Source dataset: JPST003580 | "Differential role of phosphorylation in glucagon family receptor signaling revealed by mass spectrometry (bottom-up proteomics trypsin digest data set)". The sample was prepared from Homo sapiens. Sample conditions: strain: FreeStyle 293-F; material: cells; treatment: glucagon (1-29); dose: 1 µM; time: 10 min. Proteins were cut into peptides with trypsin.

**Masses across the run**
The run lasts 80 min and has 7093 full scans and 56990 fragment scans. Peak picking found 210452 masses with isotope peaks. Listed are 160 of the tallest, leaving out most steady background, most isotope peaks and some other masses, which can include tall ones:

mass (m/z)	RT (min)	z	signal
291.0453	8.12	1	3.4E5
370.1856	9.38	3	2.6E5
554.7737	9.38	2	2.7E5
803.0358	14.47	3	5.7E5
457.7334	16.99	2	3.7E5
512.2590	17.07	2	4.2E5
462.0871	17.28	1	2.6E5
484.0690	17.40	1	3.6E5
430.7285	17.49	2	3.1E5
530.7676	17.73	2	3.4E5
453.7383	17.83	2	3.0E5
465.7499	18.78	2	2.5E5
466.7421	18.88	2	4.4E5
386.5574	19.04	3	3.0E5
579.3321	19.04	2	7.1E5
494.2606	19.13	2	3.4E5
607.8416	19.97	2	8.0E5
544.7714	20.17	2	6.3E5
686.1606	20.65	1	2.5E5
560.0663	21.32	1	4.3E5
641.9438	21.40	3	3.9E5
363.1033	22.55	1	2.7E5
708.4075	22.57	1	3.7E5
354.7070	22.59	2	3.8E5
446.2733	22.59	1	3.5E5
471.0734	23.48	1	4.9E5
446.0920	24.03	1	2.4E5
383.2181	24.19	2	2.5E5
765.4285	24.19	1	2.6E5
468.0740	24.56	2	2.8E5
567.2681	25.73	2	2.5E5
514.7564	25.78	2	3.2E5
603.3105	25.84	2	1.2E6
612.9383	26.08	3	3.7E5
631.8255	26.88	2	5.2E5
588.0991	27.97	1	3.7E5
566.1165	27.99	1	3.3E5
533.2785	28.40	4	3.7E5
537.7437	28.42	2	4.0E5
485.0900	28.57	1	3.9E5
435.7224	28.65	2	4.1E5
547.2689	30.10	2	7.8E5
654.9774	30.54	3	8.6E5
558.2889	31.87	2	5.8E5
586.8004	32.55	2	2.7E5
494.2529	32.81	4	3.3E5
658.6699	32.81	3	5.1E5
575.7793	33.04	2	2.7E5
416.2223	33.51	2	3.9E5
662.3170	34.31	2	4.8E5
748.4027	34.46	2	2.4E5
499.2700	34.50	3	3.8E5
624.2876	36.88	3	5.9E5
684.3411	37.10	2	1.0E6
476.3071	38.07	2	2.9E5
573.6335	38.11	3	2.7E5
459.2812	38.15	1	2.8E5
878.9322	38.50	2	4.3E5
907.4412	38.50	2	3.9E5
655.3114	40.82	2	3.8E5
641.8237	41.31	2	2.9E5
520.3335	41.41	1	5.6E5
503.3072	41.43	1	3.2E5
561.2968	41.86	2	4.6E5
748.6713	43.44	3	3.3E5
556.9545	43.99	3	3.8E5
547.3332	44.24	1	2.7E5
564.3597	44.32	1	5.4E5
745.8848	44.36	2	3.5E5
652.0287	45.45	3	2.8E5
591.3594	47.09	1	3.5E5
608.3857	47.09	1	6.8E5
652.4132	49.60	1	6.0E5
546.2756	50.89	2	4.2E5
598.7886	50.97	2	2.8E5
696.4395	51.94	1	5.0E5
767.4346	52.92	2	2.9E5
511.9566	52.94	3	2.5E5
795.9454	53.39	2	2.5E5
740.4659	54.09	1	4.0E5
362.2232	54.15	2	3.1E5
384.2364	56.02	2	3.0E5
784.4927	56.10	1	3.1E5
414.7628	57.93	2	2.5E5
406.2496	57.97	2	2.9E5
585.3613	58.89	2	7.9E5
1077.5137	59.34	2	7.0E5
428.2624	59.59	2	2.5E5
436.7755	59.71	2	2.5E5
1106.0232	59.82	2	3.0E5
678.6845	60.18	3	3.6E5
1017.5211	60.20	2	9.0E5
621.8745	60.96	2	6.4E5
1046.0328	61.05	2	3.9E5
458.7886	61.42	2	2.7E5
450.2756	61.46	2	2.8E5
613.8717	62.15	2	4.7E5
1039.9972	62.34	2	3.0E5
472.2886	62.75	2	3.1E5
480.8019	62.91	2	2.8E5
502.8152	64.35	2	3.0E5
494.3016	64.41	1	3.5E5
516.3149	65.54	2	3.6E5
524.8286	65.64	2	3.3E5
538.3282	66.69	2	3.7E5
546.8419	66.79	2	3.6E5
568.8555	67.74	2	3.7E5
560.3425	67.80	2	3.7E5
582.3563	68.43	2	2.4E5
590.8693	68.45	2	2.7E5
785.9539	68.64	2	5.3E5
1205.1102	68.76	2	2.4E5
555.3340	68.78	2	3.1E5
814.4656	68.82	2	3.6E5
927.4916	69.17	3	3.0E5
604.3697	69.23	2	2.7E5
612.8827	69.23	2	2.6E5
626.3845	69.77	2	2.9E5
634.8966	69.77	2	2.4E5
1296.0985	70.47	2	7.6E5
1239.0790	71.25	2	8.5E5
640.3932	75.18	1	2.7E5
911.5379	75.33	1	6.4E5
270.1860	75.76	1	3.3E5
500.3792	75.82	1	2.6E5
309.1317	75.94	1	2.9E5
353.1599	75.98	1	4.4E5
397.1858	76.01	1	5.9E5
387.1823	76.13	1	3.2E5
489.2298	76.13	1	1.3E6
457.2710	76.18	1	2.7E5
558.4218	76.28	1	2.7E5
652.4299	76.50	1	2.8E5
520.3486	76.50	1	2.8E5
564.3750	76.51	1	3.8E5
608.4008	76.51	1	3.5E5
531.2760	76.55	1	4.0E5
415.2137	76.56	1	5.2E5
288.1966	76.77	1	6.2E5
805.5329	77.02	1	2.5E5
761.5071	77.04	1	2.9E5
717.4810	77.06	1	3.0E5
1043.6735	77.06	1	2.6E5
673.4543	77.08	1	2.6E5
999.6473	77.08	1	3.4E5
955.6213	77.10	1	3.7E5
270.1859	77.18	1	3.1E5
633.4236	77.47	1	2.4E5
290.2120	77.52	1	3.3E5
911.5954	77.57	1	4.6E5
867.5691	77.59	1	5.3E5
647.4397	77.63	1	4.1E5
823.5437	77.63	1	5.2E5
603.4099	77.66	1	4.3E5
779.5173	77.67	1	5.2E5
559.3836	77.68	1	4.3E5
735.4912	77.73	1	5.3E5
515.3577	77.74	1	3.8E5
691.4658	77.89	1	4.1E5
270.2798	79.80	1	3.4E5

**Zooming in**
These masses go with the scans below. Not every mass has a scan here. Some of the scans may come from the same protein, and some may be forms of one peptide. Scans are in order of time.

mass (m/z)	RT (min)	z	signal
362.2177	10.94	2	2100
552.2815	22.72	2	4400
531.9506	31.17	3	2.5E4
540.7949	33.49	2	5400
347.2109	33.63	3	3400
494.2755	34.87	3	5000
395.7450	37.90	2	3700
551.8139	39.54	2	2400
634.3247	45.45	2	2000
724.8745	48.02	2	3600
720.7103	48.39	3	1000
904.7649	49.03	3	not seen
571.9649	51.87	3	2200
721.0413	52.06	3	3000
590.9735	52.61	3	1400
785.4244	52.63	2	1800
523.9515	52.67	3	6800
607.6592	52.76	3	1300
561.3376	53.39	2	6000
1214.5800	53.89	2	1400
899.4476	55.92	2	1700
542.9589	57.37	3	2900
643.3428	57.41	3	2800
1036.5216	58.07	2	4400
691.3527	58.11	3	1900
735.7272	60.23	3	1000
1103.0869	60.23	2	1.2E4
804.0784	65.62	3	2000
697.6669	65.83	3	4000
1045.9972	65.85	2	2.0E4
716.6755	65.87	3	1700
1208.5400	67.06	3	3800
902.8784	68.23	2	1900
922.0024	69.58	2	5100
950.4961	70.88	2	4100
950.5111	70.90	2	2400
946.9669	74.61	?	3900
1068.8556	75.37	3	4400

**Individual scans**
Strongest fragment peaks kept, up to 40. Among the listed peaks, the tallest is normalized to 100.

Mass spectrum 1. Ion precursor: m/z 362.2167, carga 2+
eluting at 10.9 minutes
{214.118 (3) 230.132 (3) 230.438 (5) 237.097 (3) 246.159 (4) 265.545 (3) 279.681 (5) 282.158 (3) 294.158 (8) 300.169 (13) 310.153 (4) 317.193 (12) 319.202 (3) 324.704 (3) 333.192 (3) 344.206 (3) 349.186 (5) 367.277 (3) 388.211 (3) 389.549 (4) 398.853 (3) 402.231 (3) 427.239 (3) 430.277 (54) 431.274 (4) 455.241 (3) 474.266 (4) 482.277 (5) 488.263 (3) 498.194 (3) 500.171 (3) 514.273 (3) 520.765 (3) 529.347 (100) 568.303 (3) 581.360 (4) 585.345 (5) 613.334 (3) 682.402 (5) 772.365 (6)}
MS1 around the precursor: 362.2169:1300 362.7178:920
Matches:
1. GHVIAAR, 90%
From: Acetyl-CoA carboxylase 1 (ACACA, Q13085) (or a close relative)
Ion assignments: 246.159: y2 | 317.193: y3 | 430.277: y4 | 529.347: y5 | 294.158: b3 | 300.169: y3-17

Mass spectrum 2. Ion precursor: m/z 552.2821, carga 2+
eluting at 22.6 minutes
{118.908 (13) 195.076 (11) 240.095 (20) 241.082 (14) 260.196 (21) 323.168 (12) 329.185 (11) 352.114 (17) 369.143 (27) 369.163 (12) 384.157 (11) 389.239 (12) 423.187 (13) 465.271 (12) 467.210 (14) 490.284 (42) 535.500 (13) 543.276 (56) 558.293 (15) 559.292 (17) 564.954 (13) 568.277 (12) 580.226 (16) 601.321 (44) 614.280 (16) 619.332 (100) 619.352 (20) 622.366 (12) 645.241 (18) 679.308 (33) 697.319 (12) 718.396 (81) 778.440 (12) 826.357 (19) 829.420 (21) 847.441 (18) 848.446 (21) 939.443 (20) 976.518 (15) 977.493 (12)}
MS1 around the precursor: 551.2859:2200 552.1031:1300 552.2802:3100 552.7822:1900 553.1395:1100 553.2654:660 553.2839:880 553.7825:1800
Matches:
1. QQEVETELK, 99%
From: U1 small nuclear ribonucleoprotein 70 kDa (SNRNP70, P08621)
Ion assignments: 260.196: y2 | 389.239: y3 | 490.284: y4 | 619.332: y5 | 718.396: y6 | 847.441: y7 | 614.280: b5 | 601.321: y5-18 | 829.420: y7-18 | 240.095: b2-17 | 369.143: b3-17 | 697.319: b6-18 | 826.357: b7-18 | 939.443: b8-18 | 543.276: prec-18^2

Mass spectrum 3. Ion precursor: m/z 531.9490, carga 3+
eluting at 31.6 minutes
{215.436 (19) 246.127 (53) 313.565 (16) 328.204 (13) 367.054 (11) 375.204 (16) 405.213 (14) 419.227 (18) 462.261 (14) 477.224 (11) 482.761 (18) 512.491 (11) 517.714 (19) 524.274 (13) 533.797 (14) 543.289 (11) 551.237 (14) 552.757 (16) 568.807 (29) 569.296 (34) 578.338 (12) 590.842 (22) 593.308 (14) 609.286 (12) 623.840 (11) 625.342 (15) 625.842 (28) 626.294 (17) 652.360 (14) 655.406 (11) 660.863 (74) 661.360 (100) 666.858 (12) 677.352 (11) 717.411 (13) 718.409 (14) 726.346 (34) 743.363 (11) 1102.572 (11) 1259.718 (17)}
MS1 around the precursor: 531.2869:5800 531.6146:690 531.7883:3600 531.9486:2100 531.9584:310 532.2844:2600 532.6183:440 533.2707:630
Matches:
1. C[+57.0215]LALATH[+57.0215]DNPLRR, 60%
2. C[+57.0215]LALATHD[+57.0215]NPLRR, 15%
Positional isomers that this scan does not fully resolve.
From: Sarcoplasmic/endoplasmic reticulum calcium ATPase 2 (ATP2A2, P16615), if the peptide is right
Ion assignments, taking the likeliest candidate: 655.406: y5 | 328.204: y5^2 | 482.761: y7^2 | 568.807: y9^2 | 625.342: y10^2 | 660.863: y11^2 | 717.411: y12^2 | 524.274: y8-18^2 | 652.360: y11-17^2 | 246.127: a2 | 661.360: y11^2 13C

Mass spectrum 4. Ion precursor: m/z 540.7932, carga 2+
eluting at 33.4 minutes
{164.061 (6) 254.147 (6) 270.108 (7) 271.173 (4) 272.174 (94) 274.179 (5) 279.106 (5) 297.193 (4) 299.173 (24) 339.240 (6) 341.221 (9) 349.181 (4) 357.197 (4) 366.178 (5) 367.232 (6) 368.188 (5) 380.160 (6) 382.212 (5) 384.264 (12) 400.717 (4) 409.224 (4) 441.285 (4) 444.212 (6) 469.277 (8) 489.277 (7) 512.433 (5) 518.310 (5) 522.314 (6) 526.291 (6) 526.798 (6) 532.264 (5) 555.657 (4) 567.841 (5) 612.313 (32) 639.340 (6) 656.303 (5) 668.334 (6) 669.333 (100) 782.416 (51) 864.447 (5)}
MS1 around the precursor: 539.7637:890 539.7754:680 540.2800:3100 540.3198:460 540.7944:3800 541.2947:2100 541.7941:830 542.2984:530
Matches:
1. AGGLLGAGPDPR, 90%
From: Decreased expression in renal and prostate cancer protein (DERPC, P0CG12)
Ion assignments: 272.174: y2 | 612.313: y6 | 669.333: y7 | 782.416: y8 | 299.173: b4 | 469.277: b6 | 441.285: a6 | 270.108: internal-GPD | 341.221: internal-GGLL

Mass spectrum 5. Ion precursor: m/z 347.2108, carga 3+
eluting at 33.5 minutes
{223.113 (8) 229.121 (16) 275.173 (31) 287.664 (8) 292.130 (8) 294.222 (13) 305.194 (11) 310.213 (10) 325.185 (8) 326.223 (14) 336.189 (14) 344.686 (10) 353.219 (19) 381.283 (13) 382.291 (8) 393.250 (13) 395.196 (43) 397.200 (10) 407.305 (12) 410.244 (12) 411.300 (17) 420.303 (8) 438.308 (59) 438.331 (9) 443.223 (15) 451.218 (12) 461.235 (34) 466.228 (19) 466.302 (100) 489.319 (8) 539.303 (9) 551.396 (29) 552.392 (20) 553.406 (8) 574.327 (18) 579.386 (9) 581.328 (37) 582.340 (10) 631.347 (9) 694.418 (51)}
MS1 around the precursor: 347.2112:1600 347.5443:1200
Matches:
1. [-17.0265]-QKILLSQAR, 50%
From: KAT8 regulatory NSL complex subunit 1-like protein (KANSL1L, A0AUZ9), if the peptide is right
Ion assignments: 574.327: y5 | 287.664: y5^2 | 353.219: b3 | 466.302: b4 | 579.386: b5 | 336.189: b3-17 | 438.308: a4

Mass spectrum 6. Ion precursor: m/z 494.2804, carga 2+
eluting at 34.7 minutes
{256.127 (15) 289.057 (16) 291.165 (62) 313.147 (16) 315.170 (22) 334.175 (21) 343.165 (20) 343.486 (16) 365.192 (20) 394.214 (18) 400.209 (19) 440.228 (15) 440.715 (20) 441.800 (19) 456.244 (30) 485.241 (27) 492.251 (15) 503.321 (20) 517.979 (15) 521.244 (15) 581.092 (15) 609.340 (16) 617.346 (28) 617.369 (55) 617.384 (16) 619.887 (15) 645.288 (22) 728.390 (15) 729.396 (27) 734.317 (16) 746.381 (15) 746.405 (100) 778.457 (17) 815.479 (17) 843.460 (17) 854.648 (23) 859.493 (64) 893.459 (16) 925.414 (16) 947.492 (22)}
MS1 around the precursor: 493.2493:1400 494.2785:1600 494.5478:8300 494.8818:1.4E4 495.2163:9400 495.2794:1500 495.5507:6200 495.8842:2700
Matches:
1. [+57.0215]-ALENVLSGK, 90%
From: NADH dehydrogenase [ubiquinone] 1 alpha subcomplex subunit 2 (NDUFA2, O43678)
Ion assignments: 291.165: y3 | 503.321: y5 | 617.369: y6 | 746.405: y7 | 859.493: y8 | 485.241: b4 | 728.390: y7-18 | 365.192: y7-17^2 | 343.165: internal-ENV | 456.244: internal-LENV

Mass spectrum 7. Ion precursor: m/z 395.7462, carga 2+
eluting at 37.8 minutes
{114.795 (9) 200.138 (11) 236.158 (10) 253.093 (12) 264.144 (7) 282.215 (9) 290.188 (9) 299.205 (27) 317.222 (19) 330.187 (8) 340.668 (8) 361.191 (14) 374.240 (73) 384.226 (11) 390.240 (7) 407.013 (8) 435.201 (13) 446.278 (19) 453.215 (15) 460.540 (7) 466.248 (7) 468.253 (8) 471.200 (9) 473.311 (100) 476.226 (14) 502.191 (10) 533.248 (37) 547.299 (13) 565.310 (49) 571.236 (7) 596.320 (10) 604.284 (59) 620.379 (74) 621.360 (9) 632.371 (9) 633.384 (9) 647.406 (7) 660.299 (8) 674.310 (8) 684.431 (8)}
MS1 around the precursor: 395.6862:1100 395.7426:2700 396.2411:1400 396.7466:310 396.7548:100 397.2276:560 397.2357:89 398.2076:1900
Matches:
1. [+57.0215]-IFVGGIK, 30%
2. [+57.0215]-LFVGGIK, 30%
3. [+57.0215]-LFVGGLK, 30%
Mass alone cannot separate the I and L versions.
From: Heterogeneous nuclear ribonucleoprotein A1 (HNRNPA1, P09651) (or a close relative)
Ion assignments, taking the likeliest candidate: 317.222: y3 | 374.240: y4 | 473.311: y5 | 620.379: y6 | 299.205: y3-18 | 290.188: a2

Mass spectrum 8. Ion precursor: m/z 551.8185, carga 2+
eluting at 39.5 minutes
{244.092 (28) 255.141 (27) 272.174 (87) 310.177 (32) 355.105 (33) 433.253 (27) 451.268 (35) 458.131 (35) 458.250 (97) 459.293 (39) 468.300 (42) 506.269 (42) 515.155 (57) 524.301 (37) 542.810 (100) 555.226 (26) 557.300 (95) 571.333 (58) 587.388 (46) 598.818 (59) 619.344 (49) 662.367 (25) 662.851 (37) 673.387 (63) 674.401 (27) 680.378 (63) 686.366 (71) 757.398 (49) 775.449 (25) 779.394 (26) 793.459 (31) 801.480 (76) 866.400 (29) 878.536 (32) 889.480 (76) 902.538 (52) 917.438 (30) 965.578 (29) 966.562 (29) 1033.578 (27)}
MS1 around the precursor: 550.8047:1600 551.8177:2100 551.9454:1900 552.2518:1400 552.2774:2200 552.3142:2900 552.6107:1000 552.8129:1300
Matches:
1. HSLLQTLYK, 99%
From: Ran GTPase-activating protein 1 (RANGAP1, P46060)
Ion assignments: 310.177: y2 | 878.536: y7 | 965.578: y8 | 451.268: b4 | 680.378: b6 | 793.459: b7 | 433.253: b4-18 | 662.367: b6-18 | 775.449: b7-18 | 542.810: prec-18^2
Likely interfering peptide: DVDGAYMTKVDLQAK, 3+, precursor 551.95. Ions: 459.293: y4 | 673.387: y6 | 801.480: y7 | 902.538: y8 | 1033.578: y9

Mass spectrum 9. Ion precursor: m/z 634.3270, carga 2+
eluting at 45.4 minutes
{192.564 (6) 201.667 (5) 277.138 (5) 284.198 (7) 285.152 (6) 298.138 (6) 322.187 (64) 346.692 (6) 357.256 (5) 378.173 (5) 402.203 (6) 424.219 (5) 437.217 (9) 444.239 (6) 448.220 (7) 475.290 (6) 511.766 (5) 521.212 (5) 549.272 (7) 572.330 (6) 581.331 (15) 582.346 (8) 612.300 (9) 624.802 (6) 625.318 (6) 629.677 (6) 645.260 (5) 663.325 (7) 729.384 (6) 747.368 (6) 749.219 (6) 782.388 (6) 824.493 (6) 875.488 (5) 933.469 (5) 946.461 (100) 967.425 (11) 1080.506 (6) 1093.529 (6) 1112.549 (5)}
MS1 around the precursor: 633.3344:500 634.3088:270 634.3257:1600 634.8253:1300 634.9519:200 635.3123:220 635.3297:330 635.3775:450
Matches:
1. [+57.0215]-ILEFDRDFR, 85%
From: Unconventional myosin-Id (MYO1D, O94832)
Ion assignments: 322.187: y2 | 437.217: y3 | 549.272: y8^2 | 284.198: b2 | 946.461: b7 | 1093.529: b8 | 967.425: y7-17 | 1080.506: y8-17 | 625.318: prec-18^2

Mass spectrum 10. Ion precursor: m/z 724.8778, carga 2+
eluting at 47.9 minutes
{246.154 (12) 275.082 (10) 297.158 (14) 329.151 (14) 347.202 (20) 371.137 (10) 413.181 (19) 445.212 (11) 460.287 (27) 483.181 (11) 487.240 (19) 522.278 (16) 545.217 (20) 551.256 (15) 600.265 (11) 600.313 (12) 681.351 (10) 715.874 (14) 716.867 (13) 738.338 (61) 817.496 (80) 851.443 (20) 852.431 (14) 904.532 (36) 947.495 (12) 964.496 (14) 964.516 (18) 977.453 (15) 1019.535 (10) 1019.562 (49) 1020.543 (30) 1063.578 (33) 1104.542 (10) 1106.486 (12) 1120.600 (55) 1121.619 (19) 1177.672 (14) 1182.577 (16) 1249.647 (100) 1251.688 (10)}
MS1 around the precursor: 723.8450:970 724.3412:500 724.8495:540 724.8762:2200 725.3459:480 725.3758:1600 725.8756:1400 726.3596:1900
Matches:
1. AQETDSPLFLATR, 99%
From: Exportin-4 (XPO4, Q9C0E2)
Ion assignments: 347.202: y3 | 460.287: y4 | 817.496: y7 | 904.532: y8 | 1019.562: y9 | 1120.600: y10 | 1249.647: y11 | 329.151: b3 | 545.217: b5 | 715.874: prec-18^2

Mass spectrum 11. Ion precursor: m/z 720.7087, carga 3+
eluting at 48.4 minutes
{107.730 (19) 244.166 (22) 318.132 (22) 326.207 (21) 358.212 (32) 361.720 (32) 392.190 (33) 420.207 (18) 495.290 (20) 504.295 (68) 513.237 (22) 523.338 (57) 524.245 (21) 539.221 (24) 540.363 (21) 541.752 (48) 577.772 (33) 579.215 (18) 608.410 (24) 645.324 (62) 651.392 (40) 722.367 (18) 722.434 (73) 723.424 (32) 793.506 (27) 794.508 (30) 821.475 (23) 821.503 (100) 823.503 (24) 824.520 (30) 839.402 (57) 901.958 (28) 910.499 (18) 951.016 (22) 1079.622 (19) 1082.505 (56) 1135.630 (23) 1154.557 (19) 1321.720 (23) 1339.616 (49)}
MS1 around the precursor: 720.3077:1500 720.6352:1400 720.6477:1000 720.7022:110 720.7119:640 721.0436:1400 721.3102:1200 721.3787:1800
Matches:
1. [+57.0215]-RIPVQAVWAGWGHASENPK, 70%
From: Acetyl-CoA carboxylase 1 (ACACA, Q13085) (or a close relative), if the peptide is right
Ion assignments: 244.166: y2 | 358.212: y3 | 645.324: y6 | 839.402: y8 | 420.207: y8^2 | 513.237: y9^2 | 1082.505: y10 | 541.752: y10^2 | 1339.616: y12 | 523.338: b4 | 651.392: b5 | 326.207: b5^2 | 722.434: b6 | 361.720: b6^2 | 821.503: b7 | 504.295: b8^2 | 1135.630: b10 | 1321.720: b11 | 901.958: b16^2 | 495.290: b8-18^2 | 793.506: a7

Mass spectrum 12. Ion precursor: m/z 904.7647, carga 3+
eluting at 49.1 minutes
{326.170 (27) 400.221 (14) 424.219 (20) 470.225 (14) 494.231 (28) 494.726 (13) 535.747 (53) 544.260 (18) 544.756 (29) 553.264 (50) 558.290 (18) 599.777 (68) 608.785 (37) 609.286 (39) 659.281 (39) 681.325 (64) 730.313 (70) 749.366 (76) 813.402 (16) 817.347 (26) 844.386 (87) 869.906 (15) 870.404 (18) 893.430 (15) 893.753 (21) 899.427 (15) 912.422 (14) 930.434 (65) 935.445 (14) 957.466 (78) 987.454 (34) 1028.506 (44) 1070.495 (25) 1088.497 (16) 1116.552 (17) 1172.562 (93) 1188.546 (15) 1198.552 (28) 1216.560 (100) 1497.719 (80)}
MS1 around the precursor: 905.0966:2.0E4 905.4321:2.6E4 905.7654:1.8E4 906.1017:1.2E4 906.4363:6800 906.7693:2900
Matches: no reliable match

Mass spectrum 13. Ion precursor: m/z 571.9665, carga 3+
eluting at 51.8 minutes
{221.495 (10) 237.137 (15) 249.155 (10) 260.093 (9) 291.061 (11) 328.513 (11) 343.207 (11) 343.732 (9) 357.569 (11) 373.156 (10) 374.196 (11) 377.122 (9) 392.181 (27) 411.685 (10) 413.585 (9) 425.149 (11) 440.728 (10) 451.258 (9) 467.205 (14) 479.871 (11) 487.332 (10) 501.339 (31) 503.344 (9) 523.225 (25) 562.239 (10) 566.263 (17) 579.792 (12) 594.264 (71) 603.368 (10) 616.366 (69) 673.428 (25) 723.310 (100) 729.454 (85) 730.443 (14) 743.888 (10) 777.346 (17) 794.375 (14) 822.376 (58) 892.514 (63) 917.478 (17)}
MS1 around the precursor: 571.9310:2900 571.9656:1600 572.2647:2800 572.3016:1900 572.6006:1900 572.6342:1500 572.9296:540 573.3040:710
Matches:
1. VHGGDGAEVYIDLLQK, 99%
From: Gamma-tubulin complex component 2 (TUBGCP2, Q9BSJ2)
Ion assignments: 501.339: y4 | 616.366: y5 | 729.454: y6 | 892.514: y7 | 237.137: b2 | 523.225: b6 | 594.264: b7 | 723.310: b8 | 822.376: b9 | 411.685: b9^2 | 794.375: a9 | 392.181: internal-EVY

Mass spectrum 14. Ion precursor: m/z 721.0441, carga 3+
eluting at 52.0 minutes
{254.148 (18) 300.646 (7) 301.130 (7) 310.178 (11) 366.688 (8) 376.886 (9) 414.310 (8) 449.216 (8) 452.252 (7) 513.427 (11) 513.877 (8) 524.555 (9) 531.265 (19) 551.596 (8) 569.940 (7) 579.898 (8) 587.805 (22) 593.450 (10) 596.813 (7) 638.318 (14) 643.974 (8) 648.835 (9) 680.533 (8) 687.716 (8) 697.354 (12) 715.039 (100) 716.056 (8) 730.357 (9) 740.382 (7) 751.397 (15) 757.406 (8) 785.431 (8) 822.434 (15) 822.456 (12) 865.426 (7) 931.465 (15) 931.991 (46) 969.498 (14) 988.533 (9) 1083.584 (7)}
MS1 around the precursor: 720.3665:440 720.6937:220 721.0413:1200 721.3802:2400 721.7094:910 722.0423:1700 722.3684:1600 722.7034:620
Matches:
1. [+57.0215]-ELYERPPHLFAIADAAYK, 30%
From: Unconventional myosin-Id (MYO1D, O94832), if the peptide is right
Ion assignments: 310.178: y2 | 452.252: y4 | 638.318: y6 | 751.397: y7 | 822.434: y8 | 969.498: y9 | 785.431: y14^2 | 931.465: y16^2 | 596.813: b9^2 | 730.357: b5-18 | 531.265: b8-18^2 | 587.805: b9-18^2 | 697.354: b11-17^2 | 715.039: prec-18^3 | 449.216: internal-YER

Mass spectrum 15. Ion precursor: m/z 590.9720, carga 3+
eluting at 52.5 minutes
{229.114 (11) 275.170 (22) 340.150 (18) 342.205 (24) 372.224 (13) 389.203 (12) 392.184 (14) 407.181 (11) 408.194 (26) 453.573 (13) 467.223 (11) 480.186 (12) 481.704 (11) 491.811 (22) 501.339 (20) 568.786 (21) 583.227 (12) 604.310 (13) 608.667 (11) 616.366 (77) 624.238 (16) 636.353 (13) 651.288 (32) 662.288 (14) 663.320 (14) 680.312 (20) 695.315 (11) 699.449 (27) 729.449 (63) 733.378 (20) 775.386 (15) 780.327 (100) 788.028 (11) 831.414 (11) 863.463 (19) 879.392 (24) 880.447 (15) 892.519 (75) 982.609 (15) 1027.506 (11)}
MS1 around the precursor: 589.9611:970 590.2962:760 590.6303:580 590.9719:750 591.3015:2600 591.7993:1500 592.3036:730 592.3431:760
Compared with scan 13, this peptide measures about 57.02 Da heavier. The peaks in common include scan 13's y4, y5, y6 and y7. Shifted by that mass: scan 13's b7 to 651.288, b8 to 780.327, b9 to 879.392.
Matches:
1. [+57.0215]-VHGGDGAEVYIDLLQK, 60%
2. VH[+57.0215]GGDGAEVYIDLLQK, 10%
Positional isomers that this scan does not fully resolve.
From: Gamma-tubulin complex component 2 (TUBGCP2, Q9BSJ2), if the peptide is right
Ion assignments, taking the likeliest candidate: 275.170: y2 | 501.339: y4 | 616.366: y5 | 729.449: y6 | 892.519: y7 | 408.194: b4 | 651.288: b7 | 780.327: b8 | 879.392: b9 | 392.184: internal-EVY

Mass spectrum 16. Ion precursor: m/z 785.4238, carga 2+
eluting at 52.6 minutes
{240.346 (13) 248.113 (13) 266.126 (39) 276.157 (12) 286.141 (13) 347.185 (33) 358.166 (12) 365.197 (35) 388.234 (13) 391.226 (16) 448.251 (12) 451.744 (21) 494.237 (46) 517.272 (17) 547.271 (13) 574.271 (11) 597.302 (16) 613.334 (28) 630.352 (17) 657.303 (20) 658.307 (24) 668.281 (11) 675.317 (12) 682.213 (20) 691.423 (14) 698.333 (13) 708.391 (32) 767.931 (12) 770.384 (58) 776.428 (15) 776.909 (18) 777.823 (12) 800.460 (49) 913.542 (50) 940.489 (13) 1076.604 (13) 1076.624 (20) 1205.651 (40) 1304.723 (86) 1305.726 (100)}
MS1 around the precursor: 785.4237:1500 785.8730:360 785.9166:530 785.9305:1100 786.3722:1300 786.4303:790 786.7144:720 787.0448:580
Matches:
1. HQVEYLGLLENVR, 99%
From: Unconventional myosin-Id (MYO1D, O94832)
Ion assignments: 388.234: y3 | 517.272: y4 | 630.352: y5 | 800.460: y7 | 913.542: y8 | 1076.604: y9 | 1205.651: y10 | 1304.723: y11 | 266.126: b2 | 365.197: b3 | 494.237: b4 | 657.303: b5 | 770.384: b6 | 940.489: b8 | 613.334: y5-17 | 708.391: y12-17^2 | 248.113: b2-18 | 347.185: b3-18 | 776.428: prec-18^2 | 776.909: prec-17^2 | 1305.726: y11 13C

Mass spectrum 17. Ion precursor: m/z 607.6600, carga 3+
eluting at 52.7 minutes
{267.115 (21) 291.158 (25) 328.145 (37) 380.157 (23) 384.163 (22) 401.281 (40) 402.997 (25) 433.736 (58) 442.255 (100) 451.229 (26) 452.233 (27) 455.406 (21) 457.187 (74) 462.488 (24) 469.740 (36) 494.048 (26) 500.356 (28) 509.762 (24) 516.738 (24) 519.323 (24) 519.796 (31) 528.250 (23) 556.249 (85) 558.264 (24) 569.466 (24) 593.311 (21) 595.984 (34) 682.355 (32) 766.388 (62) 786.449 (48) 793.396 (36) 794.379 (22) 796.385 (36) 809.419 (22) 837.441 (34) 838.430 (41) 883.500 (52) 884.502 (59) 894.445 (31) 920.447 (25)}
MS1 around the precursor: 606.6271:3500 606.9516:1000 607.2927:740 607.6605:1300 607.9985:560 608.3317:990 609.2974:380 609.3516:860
Matches:
1. [+57.0215]-FDHVPLATPNGDVLIR, 60%
2. FDH[+57.0215]VPLATPNGDVLIR, 10%
Positional isomers that this scan does not fully resolve.
From: ATP-binding cassette sub-family D member 3 (ABCD3, P28288), if the peptide is right
Ion assignments, taking the likeliest candidate: 401.281: y3 | 500.356: y4 | 786.449: y7 | 883.500: y8 | 442.255: y8^2 | 457.187: b3 | 556.249: b4 | 766.388: b6 | 469.740: b8^2 | 433.736: y8-17^2

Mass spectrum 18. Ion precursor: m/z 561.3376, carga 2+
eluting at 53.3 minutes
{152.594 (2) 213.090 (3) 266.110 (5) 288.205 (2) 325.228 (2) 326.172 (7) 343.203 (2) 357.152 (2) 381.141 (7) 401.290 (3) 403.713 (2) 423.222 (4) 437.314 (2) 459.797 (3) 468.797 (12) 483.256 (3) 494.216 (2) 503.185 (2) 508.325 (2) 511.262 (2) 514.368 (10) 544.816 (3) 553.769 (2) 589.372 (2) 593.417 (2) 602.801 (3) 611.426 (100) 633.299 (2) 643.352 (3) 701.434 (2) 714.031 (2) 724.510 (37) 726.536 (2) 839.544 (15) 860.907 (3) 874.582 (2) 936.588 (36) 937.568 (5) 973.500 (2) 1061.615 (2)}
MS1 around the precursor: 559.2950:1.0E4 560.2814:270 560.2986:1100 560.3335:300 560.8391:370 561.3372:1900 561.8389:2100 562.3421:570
Matches:
1. ANPDLPILIR, 99%
From: NADH dehydrogenase [ubiquinone] 1 alpha subcomplex subunit 2 (NDUFA2, O43678)
Ion assignments: 288.205: y2 | 401.290: y3 | 514.368: y4 | 611.426: y5 | 724.510: y6 | 839.544: y7 | 936.588: y8 | 468.797: y8^2 | 459.797: y8-18^2 | 266.110: b3-17 | 381.141: b4-17 | 494.216: b5-17 | 326.172: internal-PDL | 423.222: internal-PDLP | 437.314: internal-LPIL

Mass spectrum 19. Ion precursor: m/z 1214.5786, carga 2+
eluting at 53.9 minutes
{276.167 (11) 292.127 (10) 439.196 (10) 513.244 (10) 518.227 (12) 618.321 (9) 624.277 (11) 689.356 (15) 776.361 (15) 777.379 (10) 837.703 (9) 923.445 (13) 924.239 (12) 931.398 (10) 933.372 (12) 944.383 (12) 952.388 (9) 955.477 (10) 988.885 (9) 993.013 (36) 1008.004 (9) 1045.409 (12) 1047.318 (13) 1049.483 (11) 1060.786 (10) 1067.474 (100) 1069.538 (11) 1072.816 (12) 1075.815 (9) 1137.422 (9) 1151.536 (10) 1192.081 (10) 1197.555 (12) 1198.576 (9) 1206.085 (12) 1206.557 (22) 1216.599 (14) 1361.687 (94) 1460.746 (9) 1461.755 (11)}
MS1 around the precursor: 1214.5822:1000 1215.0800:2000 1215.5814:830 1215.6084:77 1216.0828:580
Matches:
1. [+57.0215]-YAFGQETNVPLNNFSADQVTR, 70%
From: NADH dehydrogenase [ubiquinone] 1 alpha subcomplex subunit 2 (NDUFA2, O43678), if the peptide is right
Ion assignments: 276.167: y2 | 618.321: y5 | 689.356: y6 | 923.445: y8 | 1151.536: y10 | 1361.687: y12 | 1460.746: y13 | 292.127: b2 | 439.196: b3 | 624.277: b5 | 1067.474: b9 | 1049.483: b9-18 | 1461.755: y13 13C

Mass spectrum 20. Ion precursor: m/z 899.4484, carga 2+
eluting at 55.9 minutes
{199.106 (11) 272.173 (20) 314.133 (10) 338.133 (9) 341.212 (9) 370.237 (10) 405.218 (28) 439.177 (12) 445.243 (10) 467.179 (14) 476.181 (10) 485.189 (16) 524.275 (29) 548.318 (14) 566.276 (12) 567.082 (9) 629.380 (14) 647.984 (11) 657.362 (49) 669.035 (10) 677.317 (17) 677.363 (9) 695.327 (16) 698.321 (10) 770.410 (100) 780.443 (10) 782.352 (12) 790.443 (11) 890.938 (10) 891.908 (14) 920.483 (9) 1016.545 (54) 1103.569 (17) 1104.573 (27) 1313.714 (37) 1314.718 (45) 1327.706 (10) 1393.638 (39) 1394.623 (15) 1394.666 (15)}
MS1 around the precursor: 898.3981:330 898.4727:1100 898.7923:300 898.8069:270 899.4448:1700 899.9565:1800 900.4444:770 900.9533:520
Matches:
1. EEPEPLSPELEYIPR, 99%
From: Isoform 2 of Probable thioesterase PNKD (PNKD, Q8N490-2) (or a close relative)
Ion assignments: 272.173: y2 | 548.318: y4 | 677.363: y5 | 790.443: y6 | 1016.545: y8 | 1103.569: y9 | 1313.714: y11 | 657.362: y11^2 | 770.410: y13^2 | 485.189: b4 | 695.327: b6 | 782.352: b7 | 338.133: b3-18 | 467.179: b4-18 | 677.317: b6-18 | 890.938: prec-17^2 | 314.133: internal-SPE | 524.275: internal-PEPLS | 1314.718: y11 13C

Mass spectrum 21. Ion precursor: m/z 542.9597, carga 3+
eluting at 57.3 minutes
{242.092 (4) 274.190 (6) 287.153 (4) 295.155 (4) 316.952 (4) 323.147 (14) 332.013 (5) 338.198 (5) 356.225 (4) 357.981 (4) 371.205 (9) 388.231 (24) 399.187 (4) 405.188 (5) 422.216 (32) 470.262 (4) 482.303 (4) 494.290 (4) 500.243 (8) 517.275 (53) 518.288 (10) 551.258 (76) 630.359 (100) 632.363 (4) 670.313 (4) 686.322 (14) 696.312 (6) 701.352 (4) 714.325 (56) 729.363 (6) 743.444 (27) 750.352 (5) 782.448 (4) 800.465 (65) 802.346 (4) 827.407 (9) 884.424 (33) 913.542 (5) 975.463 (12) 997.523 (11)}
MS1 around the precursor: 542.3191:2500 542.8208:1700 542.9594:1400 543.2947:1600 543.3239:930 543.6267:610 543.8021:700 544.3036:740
Relative to scan 16, the neutral mass is about 57.02 Da heavier. Recurring here: scan 16's y3, y4, y5, y7 and y8. Shifted by that mass: scan 16's b2 to 323.147, b3 to 422.216, b4 to 551.258, b5 to 714.325, b6 to 827.407.
Matches:
1. [+57.0215]-HQVEYLGLLENVR, 65%
2. H[+57.0215]QVEYLGLLENVR, 10%
Positional isomers that this scan does not fully resolve.
From: Unconventional myosin-Id (MYO1D, O94832), if the peptide is right
Ion assignments, taking the likeliest candidate: 274.190: y2 | 388.231: y3 | 517.275: y4 | 630.359: y5 | 743.444: y6 | 800.465: y7 | 913.542: y8 | 323.147: b2 | 422.216: b3 | 551.258: b4 | 714.325: b5 | 827.407: b6 | 884.424: b7 | 371.205: y3-17 | 500.243: y4-17 | 782.448: y7-18 | 405.188: b3-17 | 696.312: b5-18 | 295.155: a2 | 470.262: internal-LLEN

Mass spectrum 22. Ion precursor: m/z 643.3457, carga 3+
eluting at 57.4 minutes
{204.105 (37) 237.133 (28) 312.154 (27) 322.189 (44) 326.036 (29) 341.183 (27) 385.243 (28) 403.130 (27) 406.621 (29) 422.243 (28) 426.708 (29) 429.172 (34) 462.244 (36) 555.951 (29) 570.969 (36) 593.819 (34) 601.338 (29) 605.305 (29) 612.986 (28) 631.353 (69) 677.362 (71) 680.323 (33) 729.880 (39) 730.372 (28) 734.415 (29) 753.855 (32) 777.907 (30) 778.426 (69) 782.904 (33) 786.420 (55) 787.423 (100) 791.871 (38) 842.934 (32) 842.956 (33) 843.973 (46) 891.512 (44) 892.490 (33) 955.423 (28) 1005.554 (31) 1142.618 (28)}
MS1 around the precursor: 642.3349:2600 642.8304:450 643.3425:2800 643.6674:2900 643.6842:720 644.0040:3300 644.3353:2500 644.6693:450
Matches:
1. [+57.0215]-WILSQTHNIFTQAGVR, 40%
From: Zinc transporter 7 (SLC30A7, Q8NEW0), if the peptide is right
Ion assignments: 631.353: y6 | 778.426: y7 | 891.512: y8 | 1005.554: y9 | 1142.618: y10 | 729.880: y13^2 | 786.420: b6 | 462.244: b7^2 | 677.362: y12-18^2 | 777.907: y14-17^2

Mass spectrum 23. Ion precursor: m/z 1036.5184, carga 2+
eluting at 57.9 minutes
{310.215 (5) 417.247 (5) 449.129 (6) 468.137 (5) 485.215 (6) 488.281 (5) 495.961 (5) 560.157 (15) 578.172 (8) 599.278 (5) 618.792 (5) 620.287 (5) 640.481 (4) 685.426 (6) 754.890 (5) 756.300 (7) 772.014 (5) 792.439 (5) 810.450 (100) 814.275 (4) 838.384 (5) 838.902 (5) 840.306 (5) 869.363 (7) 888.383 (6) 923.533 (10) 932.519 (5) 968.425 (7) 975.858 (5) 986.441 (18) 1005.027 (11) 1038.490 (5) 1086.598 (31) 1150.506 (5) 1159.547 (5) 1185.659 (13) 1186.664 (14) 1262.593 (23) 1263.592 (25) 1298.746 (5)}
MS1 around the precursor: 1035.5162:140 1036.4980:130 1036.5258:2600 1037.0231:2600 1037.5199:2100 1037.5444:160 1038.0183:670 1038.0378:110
Matches:
1. EC[+57.0215]C[+57.0215]QPVLVYIPPQAELR, 99%
From: Acetyl-CoA carboxylase 1 (ACACA, Q13085)
Ion assignments: 417.247: y3 | 488.281: y4 | 810.450: y7 | 923.533: y8 | 1086.598: y9 | 1185.659: y10 | 1298.746: y11 | 578.172: b4 | 986.441: b8 | 1262.593: b10 | 792.439: y7-18 | 560.157: b4-18 | 869.363: b7-18 | 968.425: b8-18 | 310.215: internal-PVL | 449.129: internal-C[+57.0215]C[+57.0215]Q | 485.215: internal-C[+57.0215]QPV | 685.426: internal-PVLVYI | 1186.664: y10 13C | 1263.592: b10 13C

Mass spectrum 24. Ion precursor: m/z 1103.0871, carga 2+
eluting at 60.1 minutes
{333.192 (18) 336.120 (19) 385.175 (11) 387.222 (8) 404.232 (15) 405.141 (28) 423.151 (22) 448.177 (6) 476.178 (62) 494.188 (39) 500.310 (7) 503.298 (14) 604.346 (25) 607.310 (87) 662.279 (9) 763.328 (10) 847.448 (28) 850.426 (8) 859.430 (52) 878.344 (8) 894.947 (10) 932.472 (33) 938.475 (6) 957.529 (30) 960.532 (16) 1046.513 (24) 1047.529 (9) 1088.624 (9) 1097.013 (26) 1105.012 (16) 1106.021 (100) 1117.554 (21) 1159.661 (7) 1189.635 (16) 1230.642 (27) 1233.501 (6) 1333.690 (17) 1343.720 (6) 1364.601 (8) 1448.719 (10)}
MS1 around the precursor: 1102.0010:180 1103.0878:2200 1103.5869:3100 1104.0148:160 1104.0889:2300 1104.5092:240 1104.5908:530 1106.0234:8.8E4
Matches:
1. SLSVLSSSTIIANPDIPEAYK, 90%
From: Replication protein A 70 kDa DNA-binding subunit (RPA1, P27694)
Ion assignments: 607.310: y5 | 932.472: y8 | 1046.513: y9 | 1117.554: y10 | 1230.642: y11 | 1343.720: y12 | 387.222: b4 | 500.310: b5 | 1088.624: b11 | 1159.661: b12 | 957.529: b10-18

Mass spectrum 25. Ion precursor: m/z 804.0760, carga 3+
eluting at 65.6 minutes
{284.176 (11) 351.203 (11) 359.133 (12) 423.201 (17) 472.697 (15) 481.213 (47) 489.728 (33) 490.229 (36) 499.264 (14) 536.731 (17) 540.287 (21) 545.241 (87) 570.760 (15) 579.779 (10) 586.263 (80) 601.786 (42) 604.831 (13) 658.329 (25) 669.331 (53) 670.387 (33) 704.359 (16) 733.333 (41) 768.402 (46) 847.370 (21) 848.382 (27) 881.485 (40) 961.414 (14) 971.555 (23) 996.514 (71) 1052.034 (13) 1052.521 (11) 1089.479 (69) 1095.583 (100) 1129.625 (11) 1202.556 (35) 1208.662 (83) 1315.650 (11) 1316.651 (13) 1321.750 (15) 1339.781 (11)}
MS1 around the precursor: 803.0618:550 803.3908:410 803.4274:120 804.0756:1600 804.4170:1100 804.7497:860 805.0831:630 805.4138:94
Matches:
1. H[+57.0215]IDYFNNQIIVDLVEQQHK, 45%
2. [+57.0215]-HIDYFNNQIIVDLVEQQHK, 25%
Positional isomers that this scan does not fully resolve.
From: Unconventional myosin-Id (MYO1D, O94832), if the peptide is right
Ion assignments, taking the likeliest candidate: 284.176: y2 | 540.287: y4 | 669.331: y5 | 768.402: y6 | 881.485: y7 | 996.514: y8 | 1095.583: y9 | 1208.662: y10 | 604.831: y10^2 | 1321.750: y11 | 1052.034: y17^2 | 423.201: b3 | 586.263: b4 | 733.333: b5 | 847.370: b6 | 961.414: b7 | 481.213: b7^2 | 1089.479: b8 | 545.241: b8^2 | 1202.556: b9 | 601.786: b9^2 | 1315.650: b10 | 658.329: b10^2 | 472.697: b7-17^2 | 536.731: b8-17^2 | 1316.651: b10 13C

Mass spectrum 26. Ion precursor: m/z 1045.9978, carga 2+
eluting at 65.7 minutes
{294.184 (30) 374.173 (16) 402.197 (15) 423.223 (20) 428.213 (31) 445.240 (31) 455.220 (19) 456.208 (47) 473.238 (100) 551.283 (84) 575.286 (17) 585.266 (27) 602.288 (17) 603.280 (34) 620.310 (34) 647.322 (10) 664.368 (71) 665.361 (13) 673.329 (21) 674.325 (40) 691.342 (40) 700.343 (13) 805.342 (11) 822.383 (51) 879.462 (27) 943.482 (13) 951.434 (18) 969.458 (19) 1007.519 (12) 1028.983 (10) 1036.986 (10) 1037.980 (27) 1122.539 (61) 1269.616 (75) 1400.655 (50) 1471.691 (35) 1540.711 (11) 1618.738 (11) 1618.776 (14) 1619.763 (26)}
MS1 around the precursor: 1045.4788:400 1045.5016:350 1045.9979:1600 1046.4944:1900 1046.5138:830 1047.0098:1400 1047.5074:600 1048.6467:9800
Matches:
1. ATSNVFAMFDQSQIQEFK, 99%
From: Myosin regulatory light chain 12A (MYL12A, P19105) (or a close relative)
Ion assignments: 294.184: y2 | 423.223: y3 | 551.283: y4 | 664.368: y5 | 879.462: y7 | 1007.519: y8 | 1122.539: y9 | 1269.616: y10 | 1400.655: y11 | 1471.691: y12 | 1618.776: y13 | 374.173: b4 | 473.238: b5 | 620.310: b6 | 691.342: b7 | 822.383: b8 | 969.458: b9 | 1540.711: b14 | 455.220: b5-18 | 456.208: b5-17 | 602.288: b6-18 | 603.280: b6-17 | 673.329: b7-18 | 674.325: b7-17 | 951.434: b9-18 | 445.240: a5 | 1036.986: prec-18^2 | 402.197: internal-TSNV

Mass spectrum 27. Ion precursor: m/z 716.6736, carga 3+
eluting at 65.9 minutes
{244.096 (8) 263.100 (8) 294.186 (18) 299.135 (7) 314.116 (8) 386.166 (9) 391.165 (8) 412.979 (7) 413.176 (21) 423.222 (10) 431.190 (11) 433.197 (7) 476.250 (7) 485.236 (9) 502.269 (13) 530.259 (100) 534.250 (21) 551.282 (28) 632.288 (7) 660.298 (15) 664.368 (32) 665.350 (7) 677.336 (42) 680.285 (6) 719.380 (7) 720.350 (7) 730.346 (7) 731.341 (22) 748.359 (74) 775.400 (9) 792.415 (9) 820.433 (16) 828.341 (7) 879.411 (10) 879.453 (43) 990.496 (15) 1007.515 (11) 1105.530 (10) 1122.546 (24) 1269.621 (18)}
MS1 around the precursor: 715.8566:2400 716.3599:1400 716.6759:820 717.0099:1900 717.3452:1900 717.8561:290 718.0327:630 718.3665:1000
Against scan 26, the neutral mass is about 57.02 Da heavier. The peaks in common include scan 26's y2, y3, y4, y5, y7, y8, y9 and y10. Shifted by that mass: that scan's b4 to 431.190, b5 to 530.259, b6 to 677.336, b7 to 748.359, b8 to 879.411.
Matches:
1. [+57.0215]-ATSNVFAMFDQSQIQEFK, 75%
From: Myosin regulatory light chain 12A (MYL12A, P19105) (or a close relative), if the peptide is right
Ion assignments: 294.186: y2 | 423.222: y3 | 551.282: y4 | 664.368: y5 | 792.415: y6 | 879.453: y7 | 1007.515: y8 | 1122.546: y9 | 1269.621: y10 | 431.190: b4 | 530.259: b5 | 677.336: b6 | 748.359: b7 | 879.411: b8 | 534.250: y4-17 | 775.400: y6-17 | 990.496: y8-17 | 1105.530: y9-17 | 299.135: b3-18 | 413.176: b4-18 | 660.298: b6-17 | 730.346: b7-18 | 731.341: b7-17 | 244.096: internal-DQ | 391.165: internal-FDQ

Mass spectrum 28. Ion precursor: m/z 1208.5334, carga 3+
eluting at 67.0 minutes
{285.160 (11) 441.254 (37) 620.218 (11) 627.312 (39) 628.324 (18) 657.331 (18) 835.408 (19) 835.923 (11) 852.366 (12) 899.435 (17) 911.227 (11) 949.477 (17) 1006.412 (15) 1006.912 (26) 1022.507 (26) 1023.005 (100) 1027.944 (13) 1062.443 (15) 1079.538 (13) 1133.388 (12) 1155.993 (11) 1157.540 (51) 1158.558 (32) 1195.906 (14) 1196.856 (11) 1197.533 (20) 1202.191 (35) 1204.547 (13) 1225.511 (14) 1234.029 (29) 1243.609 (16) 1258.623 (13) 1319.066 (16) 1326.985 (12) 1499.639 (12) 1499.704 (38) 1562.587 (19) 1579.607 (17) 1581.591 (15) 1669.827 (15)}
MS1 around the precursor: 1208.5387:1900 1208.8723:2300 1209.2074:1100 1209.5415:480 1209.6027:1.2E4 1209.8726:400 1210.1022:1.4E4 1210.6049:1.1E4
Matches:
1. TDADSESDN[+0.9840]SDNNTIFVQGLGEGVSTDQVGEFFK, 30%
2. TDADSESDNSDNN[+0.9840]TIFVQGLGEGVSTDQVGEFFK, 25%
3. TDADSESDNSDN[+0.9840]NTIFVQGLGEGVSTDQVGEFFK, 25%
Positional isomers that this scan does not fully resolve.
From: TATA-binding protein-associated factor 2N (TAF15, Q92804), if the peptide is right
Ion assignments, taking the likeliest candidate: 441.254: y3 | 627.312: y5 | 1157.540: y10 | 657.331: y12^2 | 1499.704: y14 | 1669.827: y16 | 835.408: y16^2 | 899.435: y17^2 | 1022.507: y19^2 | 1243.609: y23^2 | 1562.587: b15-18

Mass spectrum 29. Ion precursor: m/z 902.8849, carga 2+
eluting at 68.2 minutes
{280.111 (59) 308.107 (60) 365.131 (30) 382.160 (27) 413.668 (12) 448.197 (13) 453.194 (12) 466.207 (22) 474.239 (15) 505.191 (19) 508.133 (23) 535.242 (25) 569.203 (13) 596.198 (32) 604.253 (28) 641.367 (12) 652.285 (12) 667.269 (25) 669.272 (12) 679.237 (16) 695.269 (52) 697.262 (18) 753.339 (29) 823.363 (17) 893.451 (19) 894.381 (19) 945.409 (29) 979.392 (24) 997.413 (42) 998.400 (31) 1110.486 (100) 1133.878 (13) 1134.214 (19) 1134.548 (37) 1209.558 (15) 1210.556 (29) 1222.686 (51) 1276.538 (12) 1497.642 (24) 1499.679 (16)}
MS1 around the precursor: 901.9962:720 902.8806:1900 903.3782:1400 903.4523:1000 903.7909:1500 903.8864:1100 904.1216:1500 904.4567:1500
Matches:
1. C[+57.0215]FGC[+57.0215]AVIEDTWHYF, 99%
From: Methylsterol monooxygenase 1 (MSMO1, Q15800)
Ion assignments: 466.207: y3 | 652.285: y4 | 753.339: y5 | 997.413: y7 | 1110.486: y8 | 1209.558: y9 | 1497.642: y12 | 308.107: b2 | 365.131: b3 | 596.198: b5 | 695.269: b6 | 448.197: y3-18 | 979.392: y7-18 | 280.111: a2 | 667.269: a6 | 894.381: prec-17^2

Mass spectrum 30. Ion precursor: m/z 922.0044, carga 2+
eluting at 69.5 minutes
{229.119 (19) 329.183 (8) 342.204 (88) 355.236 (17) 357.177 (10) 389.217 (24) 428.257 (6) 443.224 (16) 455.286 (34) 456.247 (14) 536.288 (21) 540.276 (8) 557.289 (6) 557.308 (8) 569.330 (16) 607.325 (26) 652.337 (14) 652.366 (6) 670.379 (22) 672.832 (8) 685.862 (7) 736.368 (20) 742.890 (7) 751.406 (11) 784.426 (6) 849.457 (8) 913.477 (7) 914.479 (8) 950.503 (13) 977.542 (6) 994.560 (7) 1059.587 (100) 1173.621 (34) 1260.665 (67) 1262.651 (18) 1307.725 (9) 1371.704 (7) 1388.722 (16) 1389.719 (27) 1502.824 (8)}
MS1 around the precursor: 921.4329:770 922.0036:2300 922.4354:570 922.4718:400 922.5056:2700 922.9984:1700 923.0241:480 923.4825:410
Matches:
1. DIILQSNPLLEAFGNAK, 99%
From: Unconventional myosin-Ie (MYO1E, Q12965) (or a close relative)
Ion assignments: 389.217: y4 | 536.288: y5 | 607.325: y6 | 736.368: y7 | 849.457: y8 | 1059.587: y10 | 1173.621: y11 | 1260.665: y12 | 1388.722: y13 | 751.406: y14^2 | 229.119: b2 | 342.204: b3 | 455.286: b4 | 670.379: b6 | 784.426: b7 | 994.560: b9 | 1307.725: b12 | 1371.704: y13-17 | 685.862: y13-18^2 | 742.890: y14-17^2 | 652.366: b6-18 | 977.542: b9-17 | 329.183: internal-LQS | 355.236: internal-ILQ | 443.224: internal-LQSN | 1389.719: y13 13C

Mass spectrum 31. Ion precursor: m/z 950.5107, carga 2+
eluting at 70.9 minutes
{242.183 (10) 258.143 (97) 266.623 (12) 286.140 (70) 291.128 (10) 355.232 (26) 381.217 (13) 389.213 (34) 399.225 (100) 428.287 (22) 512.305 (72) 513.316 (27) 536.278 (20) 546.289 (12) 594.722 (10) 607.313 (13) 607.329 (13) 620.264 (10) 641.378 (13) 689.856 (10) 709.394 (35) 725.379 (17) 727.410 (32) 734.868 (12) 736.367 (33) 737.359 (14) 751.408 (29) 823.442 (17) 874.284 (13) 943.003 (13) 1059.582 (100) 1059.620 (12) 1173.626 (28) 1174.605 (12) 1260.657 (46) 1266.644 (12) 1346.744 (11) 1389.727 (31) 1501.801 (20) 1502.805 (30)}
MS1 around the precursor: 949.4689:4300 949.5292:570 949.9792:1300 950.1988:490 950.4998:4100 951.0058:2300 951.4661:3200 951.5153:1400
Compared with scan 30, this peptide measures about 57.01 Da heavier. Recurring here: scan 30's y4, y5, y6, y7, y10, y11, y12 and y14^2. Shifted by that mass: that scan's b2 to 286.140, b3 to 399.225, b4 to 512.305.
Matches:
1. [+57.0215]-DIILQSNPLLEAFGNAK, 70%
2. D[+57.0215]IILQSNPLLEAFGNAK, 5%
Positional isomers that this scan does not fully resolve.
From: Unconventional myosin-Ie (MYO1E, Q12965) (or a close relative), if the peptide is right
Ion assignments, taking the likeliest candidate: 389.213: y4 | 536.278: y5 | 607.313: y6 | 736.367: y7 | 1059.582: y10 | 1173.626: y11 | 1260.657: y12 | 1501.801: y14 | 751.408: y14^2 | 286.140: b2 | 399.225: b3 | 512.305: b4 | 727.410: b6 | 381.217: b3-18 | 709.394: b6-18 | 823.442: b7-18 | 1346.744: b12-18 | 258.143: a2 | 355.232: internal-ILQ | 1502.805: y14 13C

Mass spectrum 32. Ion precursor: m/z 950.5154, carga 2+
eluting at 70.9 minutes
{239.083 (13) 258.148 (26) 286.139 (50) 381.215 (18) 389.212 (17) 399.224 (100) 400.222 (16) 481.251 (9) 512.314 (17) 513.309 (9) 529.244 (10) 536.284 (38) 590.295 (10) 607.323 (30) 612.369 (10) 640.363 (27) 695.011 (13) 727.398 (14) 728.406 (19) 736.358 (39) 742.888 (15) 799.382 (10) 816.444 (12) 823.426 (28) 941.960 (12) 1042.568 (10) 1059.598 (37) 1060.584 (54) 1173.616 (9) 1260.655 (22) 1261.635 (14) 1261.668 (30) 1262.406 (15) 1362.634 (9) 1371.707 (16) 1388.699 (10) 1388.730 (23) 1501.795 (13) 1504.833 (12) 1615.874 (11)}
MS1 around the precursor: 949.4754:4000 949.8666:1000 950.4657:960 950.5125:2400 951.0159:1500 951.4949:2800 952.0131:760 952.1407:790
Relative to scan 30, this peptide measures about 57.02 Da heavier. Shared peaks include that scan's y4, y5, y6, y7, y10, y11, y12 and y13. Moved by the same mass: scan 30's b2 to 286.139, b3 to 399.224, b4 to 512.314, b6 to 727.398.
Matches:
1. [+57.0215]-DIILQSNPLLEAFGNAK, 65%
2. D[+57.0215]IILQSNPLLEAFGNAK, 5%
Positional isomers that this scan does not fully resolve.
From: Unconventional myosin-Ie (MYO1E, Q12965) (or a close relative), if the peptide is right
Ion assignments, taking the likeliest candidate: 389.212: y4 | 536.284: y5 | 607.323: y6 | 736.358: y7 | 1059.598: y10 | 1173.616: y11 | 1260.655: y12 | 1388.730: y13 | 1501.795: y14 | 286.139: b2 | 399.224: b3 | 512.314: b4 | 640.363: b5 | 727.398: b6 | 590.295: y6-17 | 1042.568: y10-17 | 1371.707: y13-17 | 742.888: y14-17^2 | 381.215: b3-18 | 823.426: b7-18 | 258.148: a2 | 612.369: a5 | 1261.668: y12 13C

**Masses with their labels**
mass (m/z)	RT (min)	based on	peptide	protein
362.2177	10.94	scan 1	GHVIAAR	ACACA (or a close relative)
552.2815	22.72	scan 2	QQEVETELK	SNRNP70
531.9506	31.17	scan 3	C[+57.0215]LALATH[+57.0215]DNPLRR (uncertain)	ATP2A2, if the peptide is right
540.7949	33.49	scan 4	AGGLLGAGPDPR	DERPC
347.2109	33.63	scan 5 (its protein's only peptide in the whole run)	[-17.0265]-QKILLSQAR (uncertain)	KANSL1L, if the peptide is right (rests on one peptide)
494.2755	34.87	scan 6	[+57.0215]-ALENVLSGK	NDUFA2
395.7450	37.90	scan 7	[+57.0215]-IFVGGIK (I or L uncertain)	HNRNPA1 (or a close relative)
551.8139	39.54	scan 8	HSLLQTLYK	RANGAP1
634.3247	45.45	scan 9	[+57.0215]-ILEFDRDFR	MYO1D
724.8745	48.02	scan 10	AQETDSPLFLATR	XPO4
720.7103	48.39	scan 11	[+57.0215]-RIPVQAVWAGWGHASENPK (uncertain)	ACACA (or a close relative), if the peptide is right
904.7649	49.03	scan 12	unknown	-
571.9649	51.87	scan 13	VHGGDGAEVYIDLLQK	TUBGCP2
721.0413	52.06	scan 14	[+57.0215]-ELYERPPHLFAIADAAYK (only a guess)	MYO1D, if the peptide is right
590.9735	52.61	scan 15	[+57.0215]-VHGGDGAEVYIDLLQK (uncertain)	TUBGCP2, if the peptide is right
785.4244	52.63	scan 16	HQVEYLGLLENVR	MYO1D
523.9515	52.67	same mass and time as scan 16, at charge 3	HQVEYLGLLENVR	MYO1D
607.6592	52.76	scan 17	[+57.0215]-FDHVPLATPNGDVLIR (uncertain)	ABCD3, if the peptide is right
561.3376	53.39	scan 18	ANPDLPILIR	NDUFA2
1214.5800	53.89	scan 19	[+57.0215]-YAFGQETNVPLNNFSADQVTR (uncertain)	NDUFA2, if the peptide is right
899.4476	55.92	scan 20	EEPEPLSPELEYIPR	PNKD (or a close relative)
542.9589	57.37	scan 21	[+57.0215]-HQVEYLGLLENVR (uncertain)	MYO1D, if the peptide is right
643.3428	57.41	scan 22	[+57.0215]-WILSQTHNIFTQAGVR (only a guess)	SLC30A7, if the peptide is right
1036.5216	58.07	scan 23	EC[+57.0215]C[+57.0215]QPVLVYIPPQAELR	ACACA
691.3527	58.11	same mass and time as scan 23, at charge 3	EC[+57.0215]C[+57.0215]QPVLVYIPPQAELR	ACACA
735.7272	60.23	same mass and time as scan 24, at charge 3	SLSVLSSSTIIANPDIPEAYK	RPA1
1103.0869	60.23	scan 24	SLSVLSSSTIIANPDIPEAYK	RPA1
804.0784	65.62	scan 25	H[+57.0215]IDYFNNQIIVDLVEQQHK (only a guess)	MYO1D, if the peptide is right
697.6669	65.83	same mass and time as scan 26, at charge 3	ATSNVFAMFDQSQIQEFK	MYL12A (or a close relative)
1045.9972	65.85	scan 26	ATSNVFAMFDQSQIQEFK	MYL12A (or a close relative)
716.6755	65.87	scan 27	[+57.0215]-ATSNVFAMFDQSQIQEFK (uncertain)	MYL12A (or a close relative), if the peptide is right
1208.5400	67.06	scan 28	TDADSESDN[+0.9840]SDNNTIFVQGLGEGVSTDQVGEFFK (only a guess)	TAF15, if the peptide is right
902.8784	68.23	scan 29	C[+57.0215]FGC[+57.0215]AVIEDTWHYF	MSMO1
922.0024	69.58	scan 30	DIILQSNPLLEAFGNAK	MYO1E (or a close relative)
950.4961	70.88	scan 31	[+57.0215]-DIILQSNPLLEAFGNAK (uncertain)	MYO1E (or a close relative), if the peptide is right
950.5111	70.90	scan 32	[+57.0215]-DIILQSNPLLEAFGNAK (uncertain)	MYO1E (or a close relative), if the peptide is right
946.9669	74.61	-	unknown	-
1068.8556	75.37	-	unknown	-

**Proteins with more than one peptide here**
- Scans 1 and 23: 2 peptides of Acetyl-CoA carboxylase 1 (ACACA, Q13085). These scans cover residues 503-509 and 2073-2089 of its 2346 residues. 1 of the peptides could also come from a close relative. Scan 11 may belong here too.
- Scans 6 and 18: 2 peptides of NADH dehydrogenase [ubiquinone] 1 alpha subcomplex subunit 2 (NDUFA2, O43678). These scans cover residues 47-56 and 90-98 of its 99 residues. Scan 19 may belong here too.
- Scans 9 and 16: 2 peptides of Unconventional myosin-Id (MYO1D, O94832). These scans cover residues 496-504 and 608-620 of its 1006 residues. Scans 14, 21 and 25 may belong here too.